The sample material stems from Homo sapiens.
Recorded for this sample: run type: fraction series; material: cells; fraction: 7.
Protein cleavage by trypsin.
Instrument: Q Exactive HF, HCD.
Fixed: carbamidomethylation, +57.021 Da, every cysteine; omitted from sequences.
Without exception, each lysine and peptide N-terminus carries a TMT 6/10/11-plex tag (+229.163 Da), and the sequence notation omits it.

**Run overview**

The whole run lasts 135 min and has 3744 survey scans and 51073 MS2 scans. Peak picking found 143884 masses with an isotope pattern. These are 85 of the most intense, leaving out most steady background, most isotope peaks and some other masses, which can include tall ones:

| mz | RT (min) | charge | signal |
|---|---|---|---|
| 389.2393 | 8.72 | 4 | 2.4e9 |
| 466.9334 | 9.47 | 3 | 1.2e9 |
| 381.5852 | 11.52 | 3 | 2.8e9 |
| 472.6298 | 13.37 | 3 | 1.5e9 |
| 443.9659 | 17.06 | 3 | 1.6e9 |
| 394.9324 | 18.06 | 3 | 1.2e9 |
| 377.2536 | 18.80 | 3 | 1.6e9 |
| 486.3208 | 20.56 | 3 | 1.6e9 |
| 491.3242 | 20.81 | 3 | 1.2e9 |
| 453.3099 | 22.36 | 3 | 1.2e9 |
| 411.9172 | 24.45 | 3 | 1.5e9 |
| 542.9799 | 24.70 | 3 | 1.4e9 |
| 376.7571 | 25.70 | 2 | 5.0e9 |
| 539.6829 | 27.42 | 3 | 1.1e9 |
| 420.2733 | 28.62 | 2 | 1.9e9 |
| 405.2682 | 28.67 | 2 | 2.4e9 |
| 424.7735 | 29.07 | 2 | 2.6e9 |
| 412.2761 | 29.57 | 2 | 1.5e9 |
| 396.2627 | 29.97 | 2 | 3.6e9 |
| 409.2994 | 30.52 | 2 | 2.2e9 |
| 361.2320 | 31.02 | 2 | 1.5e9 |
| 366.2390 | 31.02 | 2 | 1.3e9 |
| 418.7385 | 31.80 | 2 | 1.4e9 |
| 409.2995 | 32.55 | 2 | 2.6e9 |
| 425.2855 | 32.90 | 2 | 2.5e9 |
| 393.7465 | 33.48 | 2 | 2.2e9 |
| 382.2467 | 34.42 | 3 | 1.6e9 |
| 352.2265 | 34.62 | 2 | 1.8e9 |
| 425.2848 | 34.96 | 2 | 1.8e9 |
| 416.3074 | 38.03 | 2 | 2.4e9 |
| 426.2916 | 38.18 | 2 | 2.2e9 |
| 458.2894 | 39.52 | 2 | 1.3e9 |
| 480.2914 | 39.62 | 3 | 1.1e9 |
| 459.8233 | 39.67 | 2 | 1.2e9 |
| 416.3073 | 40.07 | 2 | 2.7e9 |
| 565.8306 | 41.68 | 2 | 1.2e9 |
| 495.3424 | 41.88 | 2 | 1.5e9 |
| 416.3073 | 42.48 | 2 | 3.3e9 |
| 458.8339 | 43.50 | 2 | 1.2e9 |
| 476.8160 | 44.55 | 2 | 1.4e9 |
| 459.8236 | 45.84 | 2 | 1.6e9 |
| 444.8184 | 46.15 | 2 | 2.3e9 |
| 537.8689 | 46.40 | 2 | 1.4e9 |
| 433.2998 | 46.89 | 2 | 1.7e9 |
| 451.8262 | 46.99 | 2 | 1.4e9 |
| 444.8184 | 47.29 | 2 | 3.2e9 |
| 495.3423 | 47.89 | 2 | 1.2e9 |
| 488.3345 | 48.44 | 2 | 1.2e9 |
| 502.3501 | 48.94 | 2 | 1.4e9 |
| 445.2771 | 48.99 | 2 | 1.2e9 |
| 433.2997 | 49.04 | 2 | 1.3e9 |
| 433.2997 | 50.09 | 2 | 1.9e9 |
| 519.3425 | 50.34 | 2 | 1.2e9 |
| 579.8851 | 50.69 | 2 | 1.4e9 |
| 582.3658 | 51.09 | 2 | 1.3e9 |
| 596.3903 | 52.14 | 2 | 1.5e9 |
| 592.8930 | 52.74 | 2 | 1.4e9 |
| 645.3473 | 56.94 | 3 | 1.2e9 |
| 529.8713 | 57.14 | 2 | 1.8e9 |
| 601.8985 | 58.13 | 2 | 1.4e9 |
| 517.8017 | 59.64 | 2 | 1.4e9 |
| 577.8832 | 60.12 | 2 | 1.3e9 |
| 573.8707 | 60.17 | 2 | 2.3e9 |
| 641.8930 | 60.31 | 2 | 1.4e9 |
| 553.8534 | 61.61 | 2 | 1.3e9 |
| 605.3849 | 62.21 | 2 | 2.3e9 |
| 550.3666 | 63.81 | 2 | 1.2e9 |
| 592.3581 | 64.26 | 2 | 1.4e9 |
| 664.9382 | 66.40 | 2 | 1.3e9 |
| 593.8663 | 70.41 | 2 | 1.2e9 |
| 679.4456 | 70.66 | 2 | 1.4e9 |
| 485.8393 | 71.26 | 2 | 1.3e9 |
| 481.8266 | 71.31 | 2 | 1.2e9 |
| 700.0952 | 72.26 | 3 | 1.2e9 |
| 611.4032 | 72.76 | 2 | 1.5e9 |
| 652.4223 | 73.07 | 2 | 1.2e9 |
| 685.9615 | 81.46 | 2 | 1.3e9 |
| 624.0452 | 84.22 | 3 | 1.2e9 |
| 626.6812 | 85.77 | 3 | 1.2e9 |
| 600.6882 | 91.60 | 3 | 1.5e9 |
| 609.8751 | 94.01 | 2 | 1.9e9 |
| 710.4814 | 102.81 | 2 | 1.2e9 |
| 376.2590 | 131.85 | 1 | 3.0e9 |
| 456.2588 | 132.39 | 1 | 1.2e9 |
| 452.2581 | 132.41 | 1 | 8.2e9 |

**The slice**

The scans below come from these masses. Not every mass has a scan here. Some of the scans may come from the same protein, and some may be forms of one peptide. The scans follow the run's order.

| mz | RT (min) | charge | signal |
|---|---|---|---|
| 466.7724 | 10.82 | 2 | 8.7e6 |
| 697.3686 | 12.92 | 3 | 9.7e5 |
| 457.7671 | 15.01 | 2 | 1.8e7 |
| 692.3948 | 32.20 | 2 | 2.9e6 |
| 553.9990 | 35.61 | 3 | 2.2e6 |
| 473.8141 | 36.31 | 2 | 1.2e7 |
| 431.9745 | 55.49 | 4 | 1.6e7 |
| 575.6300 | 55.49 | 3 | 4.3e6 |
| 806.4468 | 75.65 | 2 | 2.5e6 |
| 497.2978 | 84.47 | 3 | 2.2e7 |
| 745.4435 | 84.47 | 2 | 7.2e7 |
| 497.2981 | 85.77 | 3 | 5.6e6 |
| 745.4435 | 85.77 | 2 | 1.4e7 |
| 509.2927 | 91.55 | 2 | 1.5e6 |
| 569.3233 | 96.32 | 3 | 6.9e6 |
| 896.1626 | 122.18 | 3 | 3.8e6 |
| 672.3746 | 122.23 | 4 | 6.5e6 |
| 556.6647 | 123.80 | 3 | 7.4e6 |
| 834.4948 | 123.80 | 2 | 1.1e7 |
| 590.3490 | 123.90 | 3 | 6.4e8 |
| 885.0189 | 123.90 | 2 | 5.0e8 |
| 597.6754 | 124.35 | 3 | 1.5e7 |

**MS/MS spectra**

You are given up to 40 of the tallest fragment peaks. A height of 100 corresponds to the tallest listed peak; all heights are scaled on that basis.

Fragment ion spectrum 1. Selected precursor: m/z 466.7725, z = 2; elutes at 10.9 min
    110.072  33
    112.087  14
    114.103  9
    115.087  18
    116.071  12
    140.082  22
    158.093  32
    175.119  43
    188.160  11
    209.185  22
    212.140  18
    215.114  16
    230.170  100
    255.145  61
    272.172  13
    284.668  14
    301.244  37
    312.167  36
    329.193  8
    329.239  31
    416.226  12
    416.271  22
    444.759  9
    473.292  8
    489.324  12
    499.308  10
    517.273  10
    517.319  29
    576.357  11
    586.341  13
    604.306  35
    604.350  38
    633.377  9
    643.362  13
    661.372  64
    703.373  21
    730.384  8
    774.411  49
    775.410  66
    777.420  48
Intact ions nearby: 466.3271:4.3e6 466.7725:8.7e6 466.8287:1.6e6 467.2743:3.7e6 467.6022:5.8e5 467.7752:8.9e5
Best match: VSTSGPR (99%)
Fragment matches: 112.087 [Imm-R-NH3], 158.093 [y1-NH3], 175.119 [y1], 230.170 [cleaved tag], 255.145 [y2-NH3], 272.172 [y2], 301.244 [a1], 312.167 [y3-NH3], 329.193 [y3], 329.239 [b1], 416.226 [y4], 416.271 [b2], 489.324 [a3], 499.308 [b3-H2O], 517.273 [y5], 517.319 [b3], 576.357 [a4], 586.341 [b4-H2O], 604.306 [y6], 604.350 [b4], 633.377 [a5], 643.362 [b5-H2O], 661.372 [b5]

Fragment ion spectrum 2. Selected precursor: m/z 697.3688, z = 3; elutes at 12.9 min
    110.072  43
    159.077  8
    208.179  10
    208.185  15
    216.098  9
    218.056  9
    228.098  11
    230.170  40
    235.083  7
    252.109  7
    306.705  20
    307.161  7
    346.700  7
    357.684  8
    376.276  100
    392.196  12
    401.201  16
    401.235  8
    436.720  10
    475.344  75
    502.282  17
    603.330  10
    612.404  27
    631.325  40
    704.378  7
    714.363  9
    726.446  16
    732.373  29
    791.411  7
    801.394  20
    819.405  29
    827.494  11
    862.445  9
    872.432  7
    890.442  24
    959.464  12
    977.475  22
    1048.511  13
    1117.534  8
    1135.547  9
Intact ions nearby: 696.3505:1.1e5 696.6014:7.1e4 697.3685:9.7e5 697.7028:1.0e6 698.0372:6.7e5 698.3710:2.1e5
Best match: GNTETSASASQTNHVK (99%)
Fragment matches: 110.072 [Imm-H], 159.077 [int(SA)], 216.098 [int(NT)], 230.170 [cleaved tag], 252.109 [int(NH)], 306.705 [y3²⁺], 376.276 [y1], 401.235 [b2], 475.344 [y2], 502.282 [b3], 603.330 [a4], 612.404 [y3], 631.325 [b4], 704.378 [a5], 714.363 [b5-H2O], 726.446 [y4], 732.373 [b5], 791.411 [a6], 801.394 [b6-H2O], 819.405 [b6], 827.494 [y5], 862.445 [a7], 872.432 [b7-H2O], 890.442 [b7], 959.464 [b8-H2O], 977.475 [b8], 1048.511 [b9], 1117.534 [b10-H2O], 1135.547 [b10]

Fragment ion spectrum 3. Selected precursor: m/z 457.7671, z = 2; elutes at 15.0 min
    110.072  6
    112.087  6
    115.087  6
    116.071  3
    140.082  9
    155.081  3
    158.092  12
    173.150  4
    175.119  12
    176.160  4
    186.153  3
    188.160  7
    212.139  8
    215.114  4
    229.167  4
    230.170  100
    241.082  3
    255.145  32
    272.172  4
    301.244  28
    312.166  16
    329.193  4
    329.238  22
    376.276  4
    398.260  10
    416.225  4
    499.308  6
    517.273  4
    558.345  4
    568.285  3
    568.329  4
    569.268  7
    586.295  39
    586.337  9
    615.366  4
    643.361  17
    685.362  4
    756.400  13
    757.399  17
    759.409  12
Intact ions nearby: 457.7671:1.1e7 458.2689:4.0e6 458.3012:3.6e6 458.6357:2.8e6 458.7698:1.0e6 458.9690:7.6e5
Relative to scan 1, this peptide measures about 18.01 Da lighter. Shared peaks include scan 1's b1, y1, y2, y3, y4 and y5. Moved by the same mass: that scan's b2 to 398.260, b3 to 499.308, b4 to 586.337, b5 to 643.361, y6 to 586.295.
Best match: VS[Dehydrated]TSGPR (90%)
Fragment matches: 112.087 [Imm-R-NH3], 155.081 [int(GP)], 158.092 [y1-NH3], 175.119 [y1], 230.170 [cleaved tag], 255.145 [y2-NH3], 272.172 [y2], 301.244 [a1], 312.166 [y3-NH3], 329.193 [y3], 329.238 [b1], 398.260 [b2], 416.225 [y4], 499.308 [b3], 517.273 [y5], 558.345 [a4], 568.285 [y6-H2O], 568.329 [b4-H2O], 569.268 [y6-NH3], 586.295 [y6], 586.337 [b4], 615.366 [a5], 643.361 [b5]

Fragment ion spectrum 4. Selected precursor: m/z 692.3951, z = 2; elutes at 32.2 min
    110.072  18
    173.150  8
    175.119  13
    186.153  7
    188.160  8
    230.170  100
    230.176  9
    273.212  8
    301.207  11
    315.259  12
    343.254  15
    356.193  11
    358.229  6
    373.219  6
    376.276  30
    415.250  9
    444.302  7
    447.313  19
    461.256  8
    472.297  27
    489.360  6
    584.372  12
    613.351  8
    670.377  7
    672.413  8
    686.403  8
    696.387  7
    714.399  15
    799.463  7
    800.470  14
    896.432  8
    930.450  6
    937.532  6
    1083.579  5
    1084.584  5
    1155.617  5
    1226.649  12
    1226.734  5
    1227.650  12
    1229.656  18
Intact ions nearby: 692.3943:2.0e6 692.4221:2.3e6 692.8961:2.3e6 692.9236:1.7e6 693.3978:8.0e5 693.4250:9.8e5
Best match: AGGPTTPLSPTR (99%)
Fragment matches: 175.119 [y1], 230.170 [cleaved tag], 273.212 [a1], 301.207 [b1], 356.193 [y3-NH3], 358.229 [b2], 373.219 [y3], 415.250 [b3], 613.351 [b5], 686.403 [a6], 696.387 [b6-H2O], 714.399 [b6], 1083.579 [y11], 1084.584 [y11 M+1]
Another precursor seems to contribute: IEISQHAK [z=2] - 376.276 [y1], 447.313 [y2], 472.297 [b2], 584.372 [y3], 672.413 [b4], 799.463 [y5], 800.470 [b5], 937.532 [b6]

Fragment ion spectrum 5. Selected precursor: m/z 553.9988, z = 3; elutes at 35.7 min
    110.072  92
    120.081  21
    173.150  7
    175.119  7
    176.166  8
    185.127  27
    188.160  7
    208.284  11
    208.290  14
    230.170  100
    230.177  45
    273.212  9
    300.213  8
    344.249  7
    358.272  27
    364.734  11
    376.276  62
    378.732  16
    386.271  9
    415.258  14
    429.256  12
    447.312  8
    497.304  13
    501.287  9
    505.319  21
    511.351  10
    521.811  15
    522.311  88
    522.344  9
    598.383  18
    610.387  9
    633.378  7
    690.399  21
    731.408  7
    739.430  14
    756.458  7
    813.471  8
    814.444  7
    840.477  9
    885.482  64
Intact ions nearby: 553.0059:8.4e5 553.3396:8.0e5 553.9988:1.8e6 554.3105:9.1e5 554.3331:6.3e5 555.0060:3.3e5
Best match: RQLETLGQEK (99%)
Fragment matches: 230.170 [cleaved tag], 376.276 [y1], 378.732 [b4²⁺], 386.271 [b1], 429.256 [b5²⁺], 497.304 [b2-NH3], 505.319 [y2], 610.387 [b3-NH3], 633.378 [y3], 690.399 [y4], 739.430 [b4-NH3], 756.458 [b4], 840.477 [b5-NH3]

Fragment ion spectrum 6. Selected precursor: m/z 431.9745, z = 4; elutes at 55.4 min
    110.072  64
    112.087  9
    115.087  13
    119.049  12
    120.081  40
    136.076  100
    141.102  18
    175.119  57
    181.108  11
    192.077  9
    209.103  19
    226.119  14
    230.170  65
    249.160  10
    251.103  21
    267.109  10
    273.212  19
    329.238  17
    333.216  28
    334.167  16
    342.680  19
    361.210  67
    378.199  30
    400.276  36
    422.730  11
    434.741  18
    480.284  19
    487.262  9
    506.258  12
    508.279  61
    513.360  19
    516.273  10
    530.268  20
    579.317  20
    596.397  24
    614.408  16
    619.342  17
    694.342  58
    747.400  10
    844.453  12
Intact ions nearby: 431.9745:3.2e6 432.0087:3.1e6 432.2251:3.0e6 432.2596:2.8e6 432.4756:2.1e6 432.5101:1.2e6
Best match: MFADYLAHESRR (99%)
Fragment matches: 110.072 [Imm-H], 112.087 [Imm-R-NH3], 120.081 [Imm-F], 136.076 [Imm-Y], 175.119 [y1], 181.108 [int(AH-CO)], 209.103 [int(AH)], 230.170 [cleaved tag], 267.109 [int(HE)], 333.216 [a1], 334.167 [y5-NH3²⁺], 342.680 [y5²⁺], 361.210 [b1], 378.199 [y6²⁺], 434.741 [y7²⁺], 480.284 [a2], 508.279 [b2], 516.273 [y8²⁺], 530.268 [y4-NH3], 579.317 [b3], 694.342 [b4]
Another precursor seems to contribute: VAITVPAPQLGHHR [z=4] - 400.276 [b2], 506.258 [y4], 513.360 [b3], 614.408 [b4], 619.342 [y5], 747.400 [y6], 844.453 [y7]

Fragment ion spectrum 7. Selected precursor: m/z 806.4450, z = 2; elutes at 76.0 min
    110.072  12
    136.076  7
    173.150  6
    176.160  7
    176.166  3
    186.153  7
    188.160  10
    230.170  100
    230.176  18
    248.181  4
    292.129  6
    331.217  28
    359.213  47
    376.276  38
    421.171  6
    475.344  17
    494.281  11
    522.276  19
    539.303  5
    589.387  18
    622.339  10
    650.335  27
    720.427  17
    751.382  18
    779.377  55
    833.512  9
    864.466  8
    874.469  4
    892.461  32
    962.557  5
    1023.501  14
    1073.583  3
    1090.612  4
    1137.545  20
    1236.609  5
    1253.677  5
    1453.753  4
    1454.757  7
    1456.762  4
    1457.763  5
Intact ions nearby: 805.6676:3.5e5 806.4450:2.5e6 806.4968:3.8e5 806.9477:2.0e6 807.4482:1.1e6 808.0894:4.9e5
Best match: EYQELMNVK (99%)
Fragment matches: 136.076 [Imm-Y], 230.170 [cleaved tag], 292.129 [int(YQ)], 331.217 [a1], 359.213 [b1], 376.276 [y1], 421.171 [int(YQE)], 475.344 [y2], 494.281 [a2], 522.276 [b2], 589.387 [y3], 622.339 [a3], 650.335 [b3], 720.427 [y4], 751.382 [a4], 779.377 [b4], 833.512 [y5], 864.466 [a5], 892.461 [b5], 962.557 [y6], 1023.501 [b6], 1073.583 [y7-NH3], 1090.612 [y7], 1137.545 [b7], 1236.609 [b8], 1253.677 [y8]

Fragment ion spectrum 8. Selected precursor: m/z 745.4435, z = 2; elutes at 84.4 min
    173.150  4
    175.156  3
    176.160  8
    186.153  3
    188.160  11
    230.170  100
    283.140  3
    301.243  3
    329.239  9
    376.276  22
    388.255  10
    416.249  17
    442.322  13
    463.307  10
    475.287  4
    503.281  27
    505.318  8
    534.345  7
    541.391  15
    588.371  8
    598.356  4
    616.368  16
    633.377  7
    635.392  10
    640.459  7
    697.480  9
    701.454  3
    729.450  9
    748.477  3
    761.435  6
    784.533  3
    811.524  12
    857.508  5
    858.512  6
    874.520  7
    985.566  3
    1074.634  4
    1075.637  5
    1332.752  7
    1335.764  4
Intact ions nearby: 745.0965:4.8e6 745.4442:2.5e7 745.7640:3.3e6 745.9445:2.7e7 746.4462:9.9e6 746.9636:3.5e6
Best match: WSLLQQQ[Deamidated]K (99%)
Fragment matches: 230.170 [cleaved tag], 376.276 [y1], 388.255 [a1], 416.249 [b1], 475.287 [a2], 503.281 [b2], 505.318 [y2], 588.371 [a3], 598.356 [b3-H2O], 616.368 [b3], 633.377 [y3], 701.454 [a4], 729.450 [b4], 761.435 [y4], 857.508 [b5], 858.512 [b5 M+1], 874.520 [y5], 985.566 [b6], 1074.634 [y7], 1075.637 [y7 M+1]

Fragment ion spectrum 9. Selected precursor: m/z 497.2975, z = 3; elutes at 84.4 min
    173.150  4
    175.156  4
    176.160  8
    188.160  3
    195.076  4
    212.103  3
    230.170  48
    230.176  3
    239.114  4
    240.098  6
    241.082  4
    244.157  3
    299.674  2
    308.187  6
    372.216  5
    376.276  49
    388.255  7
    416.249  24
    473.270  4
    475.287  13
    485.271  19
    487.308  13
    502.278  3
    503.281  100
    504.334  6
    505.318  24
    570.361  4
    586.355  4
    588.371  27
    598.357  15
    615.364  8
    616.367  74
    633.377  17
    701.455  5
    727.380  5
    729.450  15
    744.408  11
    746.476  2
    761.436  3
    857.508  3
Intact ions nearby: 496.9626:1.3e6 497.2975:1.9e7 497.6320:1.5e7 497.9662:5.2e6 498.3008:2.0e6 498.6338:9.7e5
The same neutral mass as scan 8, in a different charge state and at about the same time. A modification may sit on another residue here, which would move the fragments between the two sites. Shared peaks include scan 8's b1, b2, b3, b4, b5, y1, y3 and y4.
Best match: WSLLQQ[Deamidated]QK (65%); else WSLLQQQ[Deamidated]K (35%)
Same sequence; the site is what is uncertain.
Fragment matches (best match): 230.170 [cleaved tag], 244.157 [y2-NH3²⁺], 376.276 [y1], 388.255 [a1], 416.249 [b1], 475.287 [a2], 485.271 [b2-H2O], 487.308 [y2-NH3], 503.281 [b2], 504.334 [y2], 588.371 [a3], 598.357 [b3-H2O], 615.364 [y3-H2O], 616.367 [b3], 633.377 [y3], 701.455 [a4], 729.450 [b4], 744.408 [y4-NH3], 761.436 [y4], 857.508 [b5]

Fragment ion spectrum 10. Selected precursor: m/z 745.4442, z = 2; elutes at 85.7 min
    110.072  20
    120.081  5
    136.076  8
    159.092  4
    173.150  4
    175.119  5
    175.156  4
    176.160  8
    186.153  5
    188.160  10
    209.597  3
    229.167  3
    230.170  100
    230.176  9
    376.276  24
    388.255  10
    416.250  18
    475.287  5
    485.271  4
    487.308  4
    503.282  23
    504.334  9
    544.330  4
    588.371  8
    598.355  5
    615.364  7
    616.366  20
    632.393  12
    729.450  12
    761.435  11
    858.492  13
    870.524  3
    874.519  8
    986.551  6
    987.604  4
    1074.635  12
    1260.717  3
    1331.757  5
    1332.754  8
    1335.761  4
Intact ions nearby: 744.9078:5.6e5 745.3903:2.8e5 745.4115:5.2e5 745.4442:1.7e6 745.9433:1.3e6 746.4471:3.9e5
The same precursor as scan 8. A modification may sit on another residue here, which would move the fragments between the two sites. Shared peaks include that scan's b1, b2, b3, b4, y1, y4, y5 and y7.
Best match: WSLLQ[Deamidated]QQK (99%)
Fragment matches: 159.092 [Imm-W], 230.170 [cleaved tag], 376.276 [y1], 388.255 [a1], 416.250 [b1], 475.287 [a2], 485.271 [b2-H2O], 487.308 [y2-NH3], 503.282 [b2], 504.334 [y2], 588.371 [a3], 598.355 [b3-H2O], 615.364 [y3-NH3], 616.366 [b3], 632.393 [y3], 729.450 [b4], 761.435 [y4], 858.492 [b5], 874.519 [y5], 986.551 [b6], 987.604 [y6], 1074.635 [y7]

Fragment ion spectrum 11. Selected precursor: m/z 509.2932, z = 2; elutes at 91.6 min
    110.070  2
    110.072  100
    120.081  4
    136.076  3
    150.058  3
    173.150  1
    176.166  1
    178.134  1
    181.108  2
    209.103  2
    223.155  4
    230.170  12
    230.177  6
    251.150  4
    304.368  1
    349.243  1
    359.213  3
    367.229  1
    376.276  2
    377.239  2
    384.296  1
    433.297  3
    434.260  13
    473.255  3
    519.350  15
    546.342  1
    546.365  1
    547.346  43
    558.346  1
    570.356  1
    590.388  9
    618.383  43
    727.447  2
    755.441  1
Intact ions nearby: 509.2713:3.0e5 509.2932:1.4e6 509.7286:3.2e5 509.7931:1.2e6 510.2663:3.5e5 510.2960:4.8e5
Best match: FGLAHLM (95%)
Fragment matches: 110.072 [Imm-H], 120.081 [Imm-F], 150.058 [y1], 181.108 [int(AH-CO)], 209.103 [int(AH)], 223.155 [int(HL-CO)], 230.170 [cleaved tag], 251.150 [int(HL)], 349.243 [a1], 377.239 [b1], 434.260 [b2], 519.350 [a3], 547.346 [b3], 590.388 [a4], 618.383 [b4], 727.447 [a5], 755.441 [b5]

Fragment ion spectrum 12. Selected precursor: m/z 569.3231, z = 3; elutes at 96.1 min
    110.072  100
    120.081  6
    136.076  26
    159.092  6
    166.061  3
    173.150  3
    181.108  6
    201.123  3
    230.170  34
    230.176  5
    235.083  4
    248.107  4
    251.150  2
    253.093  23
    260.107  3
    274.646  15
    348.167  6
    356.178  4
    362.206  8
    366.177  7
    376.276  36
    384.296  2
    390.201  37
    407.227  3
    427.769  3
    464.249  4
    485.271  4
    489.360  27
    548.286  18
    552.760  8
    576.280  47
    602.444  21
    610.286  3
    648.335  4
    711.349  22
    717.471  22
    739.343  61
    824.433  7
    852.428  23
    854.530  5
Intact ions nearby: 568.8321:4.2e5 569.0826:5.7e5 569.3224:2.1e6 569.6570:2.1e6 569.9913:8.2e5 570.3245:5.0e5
Best match: CWYIHDLLK (99%)
Fragment matches: 110.072 [Imm-H], 136.076 [Imm-Y], 159.092 [Imm-W], 230.170 [cleaved tag], 251.150 [int(IH)], 253.093 [int(HD)], 362.206 [a1], 366.177 [int(IHD)], 376.276 [y1], 390.201 [b1], 427.769 [y5²⁺], 489.360 [y2], 548.286 [a2], 552.760 [b6²⁺], 576.280 [b2], 602.444 [y3], 711.349 [a3], 717.471 [y4], 739.343 [b3], 824.433 [a4], 852.428 [b4], 854.530 [y5]

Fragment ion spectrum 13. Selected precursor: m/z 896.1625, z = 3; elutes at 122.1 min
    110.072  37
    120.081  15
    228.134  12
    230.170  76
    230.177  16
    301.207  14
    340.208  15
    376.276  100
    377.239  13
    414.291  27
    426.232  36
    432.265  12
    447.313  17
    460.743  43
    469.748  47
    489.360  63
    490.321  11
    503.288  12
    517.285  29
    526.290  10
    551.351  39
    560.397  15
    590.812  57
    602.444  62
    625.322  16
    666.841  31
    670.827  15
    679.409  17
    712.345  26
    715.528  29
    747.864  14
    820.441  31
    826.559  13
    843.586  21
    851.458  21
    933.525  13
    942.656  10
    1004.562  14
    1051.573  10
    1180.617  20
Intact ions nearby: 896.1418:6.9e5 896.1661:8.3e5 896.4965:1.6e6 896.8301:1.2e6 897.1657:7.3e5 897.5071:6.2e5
Best match: ALHQGDSLECTAMTVQILLK (99%)
Fragment matches: 110.072 [Imm-H], 228.134 [int(VQ)], 230.170 [cleaved tag], 301.207 [b1], 340.208 [b4²⁺], 376.276 [y1], 414.291 [b2], 426.232 [b6²⁺], 460.743 [b7-H2O²⁺], 469.748 [b7²⁺], 489.360 [y2], 517.285 [b8-H2O²⁺], 526.290 [b8²⁺], 551.351 [b3], 590.812 [b9²⁺], 602.444 [y3], 670.827 [b10²⁺], 679.409 [b4], 712.345 [b11-H2O²⁺], 715.528 [y4], 747.864 [b12-H2O²⁺], 826.559 [y5-NH3], 843.586 [y5], 851.458 [b6], 942.656 [y6], 1051.573 [b8], 1180.617 [b9]

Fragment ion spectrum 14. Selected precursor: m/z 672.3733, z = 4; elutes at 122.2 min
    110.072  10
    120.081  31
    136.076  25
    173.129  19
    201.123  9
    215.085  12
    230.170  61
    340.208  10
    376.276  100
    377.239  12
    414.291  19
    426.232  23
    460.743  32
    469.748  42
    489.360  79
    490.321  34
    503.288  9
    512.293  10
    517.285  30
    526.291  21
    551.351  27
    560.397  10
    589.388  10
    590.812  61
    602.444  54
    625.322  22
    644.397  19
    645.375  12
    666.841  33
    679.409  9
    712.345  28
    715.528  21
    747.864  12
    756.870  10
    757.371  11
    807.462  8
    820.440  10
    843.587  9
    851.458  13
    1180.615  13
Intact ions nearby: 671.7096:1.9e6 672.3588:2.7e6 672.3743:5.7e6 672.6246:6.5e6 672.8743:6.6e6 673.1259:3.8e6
The same neutral mass as scan 13, in a different charge state and at about the same time. Shared peaks include that scan's b8²⁺, b9, b9²⁺, y1, y2, y3, y4 and y5.
Best match: ALHQGDSLECTAMTVQILLK (99%)
Fragment matches: 110.072 [Imm-H], 173.129 [int(SL-CO)], 201.123 [int(SL)], 230.170 [cleaved tag], 340.208 [b4²⁺], 376.276 [y1], 414.291 [b2], 426.232 [b6²⁺], 460.743 [b7-H2O²⁺], 469.748 [b7²⁺], 489.360 [y2], 517.285 [b8-H2O²⁺], 526.291 [b8²⁺], 551.351 [b3], 590.812 [b9²⁺], 602.444 [y3], 679.409 [b4], 712.345 [b11-H2O²⁺], 715.528 [y4], 747.864 [b12-H2O²⁺], 756.870 [b12²⁺], 757.371 [b12²⁺ M+1], 843.587 [y5], 851.458 [b6], 1180.615 [b9]

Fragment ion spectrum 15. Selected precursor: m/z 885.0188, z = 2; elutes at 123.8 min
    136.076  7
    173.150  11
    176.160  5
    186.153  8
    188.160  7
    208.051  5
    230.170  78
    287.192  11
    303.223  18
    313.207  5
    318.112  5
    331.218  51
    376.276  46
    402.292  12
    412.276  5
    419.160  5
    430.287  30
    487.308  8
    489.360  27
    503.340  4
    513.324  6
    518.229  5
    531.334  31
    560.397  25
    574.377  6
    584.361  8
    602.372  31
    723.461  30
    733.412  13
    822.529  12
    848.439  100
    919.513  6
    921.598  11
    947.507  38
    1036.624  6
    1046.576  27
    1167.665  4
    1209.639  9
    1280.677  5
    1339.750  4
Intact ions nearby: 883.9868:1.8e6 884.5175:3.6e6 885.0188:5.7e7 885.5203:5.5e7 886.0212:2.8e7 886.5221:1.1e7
Best match: TVTAMDVVYALK (99%)
Fragment matches: 136.076 [Imm-Y], 230.170 [cleaved tag], 303.223 [a1], 318.112 [int(AMD)], 331.218 [b1], 376.276 [y1], 402.292 [a2], 412.276 [b2-H2O], 419.160 [int(TAMD)], 430.287 [b2], 489.360 [y2], 503.340 [a3], 513.324 [b3-H2O], 531.334 [b3], 560.397 [y3], 574.377 [a4], 584.361 [b4-H2O], 602.372 [b4], 723.461 [y4], 733.412 [b5], 822.529 [y5], 848.439 [b6], 919.513 [a7], 921.598 [y6], 947.507 [b7], 1036.624 [y7], 1046.576 [b8], 1167.665 [y8], 1209.639 [b9], 1280.677 [b10], 1339.750 [y10]

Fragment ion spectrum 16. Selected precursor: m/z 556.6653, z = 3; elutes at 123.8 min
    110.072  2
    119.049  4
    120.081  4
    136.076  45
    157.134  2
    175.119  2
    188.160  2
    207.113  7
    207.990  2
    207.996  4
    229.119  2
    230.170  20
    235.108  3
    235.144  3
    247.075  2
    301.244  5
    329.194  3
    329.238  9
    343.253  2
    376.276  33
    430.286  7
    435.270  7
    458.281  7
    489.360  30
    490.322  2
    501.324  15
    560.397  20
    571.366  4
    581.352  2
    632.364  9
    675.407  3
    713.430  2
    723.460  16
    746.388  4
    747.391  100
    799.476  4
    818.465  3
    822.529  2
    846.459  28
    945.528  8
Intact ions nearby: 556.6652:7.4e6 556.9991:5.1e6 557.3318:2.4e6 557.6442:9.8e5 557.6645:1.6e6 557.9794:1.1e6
Against scan 15, this peptide measures about 101.05 Da lighter. Shared peaks include that scan's y1, y2, y3, y4 and y5. Moved by the same mass: scan 15's b2 to 329.238 (b1 here), b3 to 430.286 (b2 here), b4 to 501.324 (b3 here), b5 to 632.364 (b4 here), b6 to 747.391 (b5 here).
Best match: VTAMDVVYALK (99%)
Fragment matches: 136.076 [Imm-Y], 207.113 [int(YA-CO)], 230.170 [cleaved tag], 235.108 [int(YA)], 247.075 [int(MD)], 301.244 [a1], 329.238 [b1], 376.276 [y1], 430.286 [b2], 489.360 [y2], 501.324 [b3], 560.397 [y3], 632.364 [b4], 723.460 [y4], 747.391 [b5], 818.465 [a6], 822.529 [y5], 846.459 [b6], 945.528 [b7]

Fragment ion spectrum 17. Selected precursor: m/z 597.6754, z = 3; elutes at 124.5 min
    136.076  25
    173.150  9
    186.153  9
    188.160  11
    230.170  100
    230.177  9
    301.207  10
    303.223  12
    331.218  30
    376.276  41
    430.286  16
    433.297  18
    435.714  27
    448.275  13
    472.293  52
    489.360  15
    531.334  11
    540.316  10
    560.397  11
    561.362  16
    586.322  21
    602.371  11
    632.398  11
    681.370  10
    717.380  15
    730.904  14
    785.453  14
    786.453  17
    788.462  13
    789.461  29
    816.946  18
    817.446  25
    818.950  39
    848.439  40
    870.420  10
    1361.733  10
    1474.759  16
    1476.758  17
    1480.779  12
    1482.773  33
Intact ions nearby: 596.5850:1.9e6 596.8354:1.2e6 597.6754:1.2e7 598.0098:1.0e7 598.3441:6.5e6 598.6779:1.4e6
Relative to scan 15, the neutral mass is about 21.98 Da heavier. The peaks in common include scan 15's b1, b2, b3, b4, y1, y2 and y3. Moved by the same mass: that scan's b6 to 870.420, y10 to 1361.733.
Best match: TVTAMDVVYALK with a sodium ion in place of a proton (+21.982 Da) (unlocalised) (90%)
Fragment matches: 136.076 [Imm-Y], 230.170 [cleaved tag], 303.223 [a1], 331.218 [b1], 376.276 [y1], 430.286 [b2], 489.360 [y2], 531.334 [b3], 560.397 [y3], 586.322 [y8-H2O²⁺], 602.371 [b4], 681.370 [y10²⁺], 730.904 [y11²⁺], 870.420 [b6], 1361.733 [y10]

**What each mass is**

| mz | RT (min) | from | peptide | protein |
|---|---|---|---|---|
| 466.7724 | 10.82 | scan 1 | VSTSGPR | KRT8 (or a close relative) |
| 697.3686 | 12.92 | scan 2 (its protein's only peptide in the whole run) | GNTETSASASQTNHVK | CDK13 (rests on one peptide) |
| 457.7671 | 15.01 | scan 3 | VS[Dehydrated]TSGPR | KRT8 (or a close relative) |
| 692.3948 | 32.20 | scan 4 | AGGPTTPLSPTR | LMNB1 |
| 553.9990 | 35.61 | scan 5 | RQLETLGQEK | KRT8 (or a close relative) |
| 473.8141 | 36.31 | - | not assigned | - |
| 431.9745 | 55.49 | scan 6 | MFADYLAHESRR | COPE |
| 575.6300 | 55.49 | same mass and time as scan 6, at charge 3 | MFADYLAHESRR | COPE |
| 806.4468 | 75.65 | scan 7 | EYQELMNVK | KRT8 (or a close relative) |
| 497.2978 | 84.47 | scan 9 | WSLLQQ[Deamidated]QK (site uncertain) | KRT8 (or a close relative) |
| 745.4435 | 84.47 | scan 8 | WSLLQQQ[Deamidated]K | KRT8 (or a close relative) |
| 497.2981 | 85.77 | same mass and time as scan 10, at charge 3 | WSLLQ[Deamidated]QQK | KRT8 (or a close relative) |
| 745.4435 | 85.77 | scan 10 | WSLLQ[Deamidated]QQK | KRT8 (or a close relative) |
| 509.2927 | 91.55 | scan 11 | FGLAHLM | UFC1 |
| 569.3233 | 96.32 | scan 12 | CWYIHDLLK | UFC1 |
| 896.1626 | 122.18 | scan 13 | ALHQGDSLECTAMTVQILLK | COPE |
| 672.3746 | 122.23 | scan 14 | ALHQGDSLECTAMTVQILLK | COPE |
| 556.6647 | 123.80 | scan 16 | VTAMDVVYALK | H4C1 |
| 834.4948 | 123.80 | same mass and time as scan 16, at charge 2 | VTAMDVVYALK | H4C1 |
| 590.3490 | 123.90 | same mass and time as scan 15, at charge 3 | TVTAMDVVYALK | H4C1 |
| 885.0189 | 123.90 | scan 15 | TVTAMDVVYALK | H4C1 |
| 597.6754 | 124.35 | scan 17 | TVTAMDVVYALK and a sodium ion in place of a proton (+21.982 Da), position not fixed by the fragments | H4C1 |

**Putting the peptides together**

- Scans 1, 3, 5, 7, 8, 9 and 10: 4 peptides of Keratin, type II cytoskeletal 8 (KRT8, P05787). These scans cover residues 12-18, 123-130, 149-158 and 373-381 of its 483 residues. 1 of the peptides could also come from a close relative.
- Scans 6, 13 and 14: 2 peptides of Coatomer subunit epsilon (COPE, O14579). These scans cover residues 86-97 and 139-158 of its 308 residues.
- Scans 11 and 12: 2 peptides of Ubiquitin-fold modifier-conjugating enzyme 1 (UFC1, Q9Y3C8). These scans cover residues 69-77 and 132-138 of its 167 residues.
- Scans 15, 16 and 17: 2 peptides of Histone H4 (H4C1, P62805). These scans cover residues 81-92 of its 103 residues.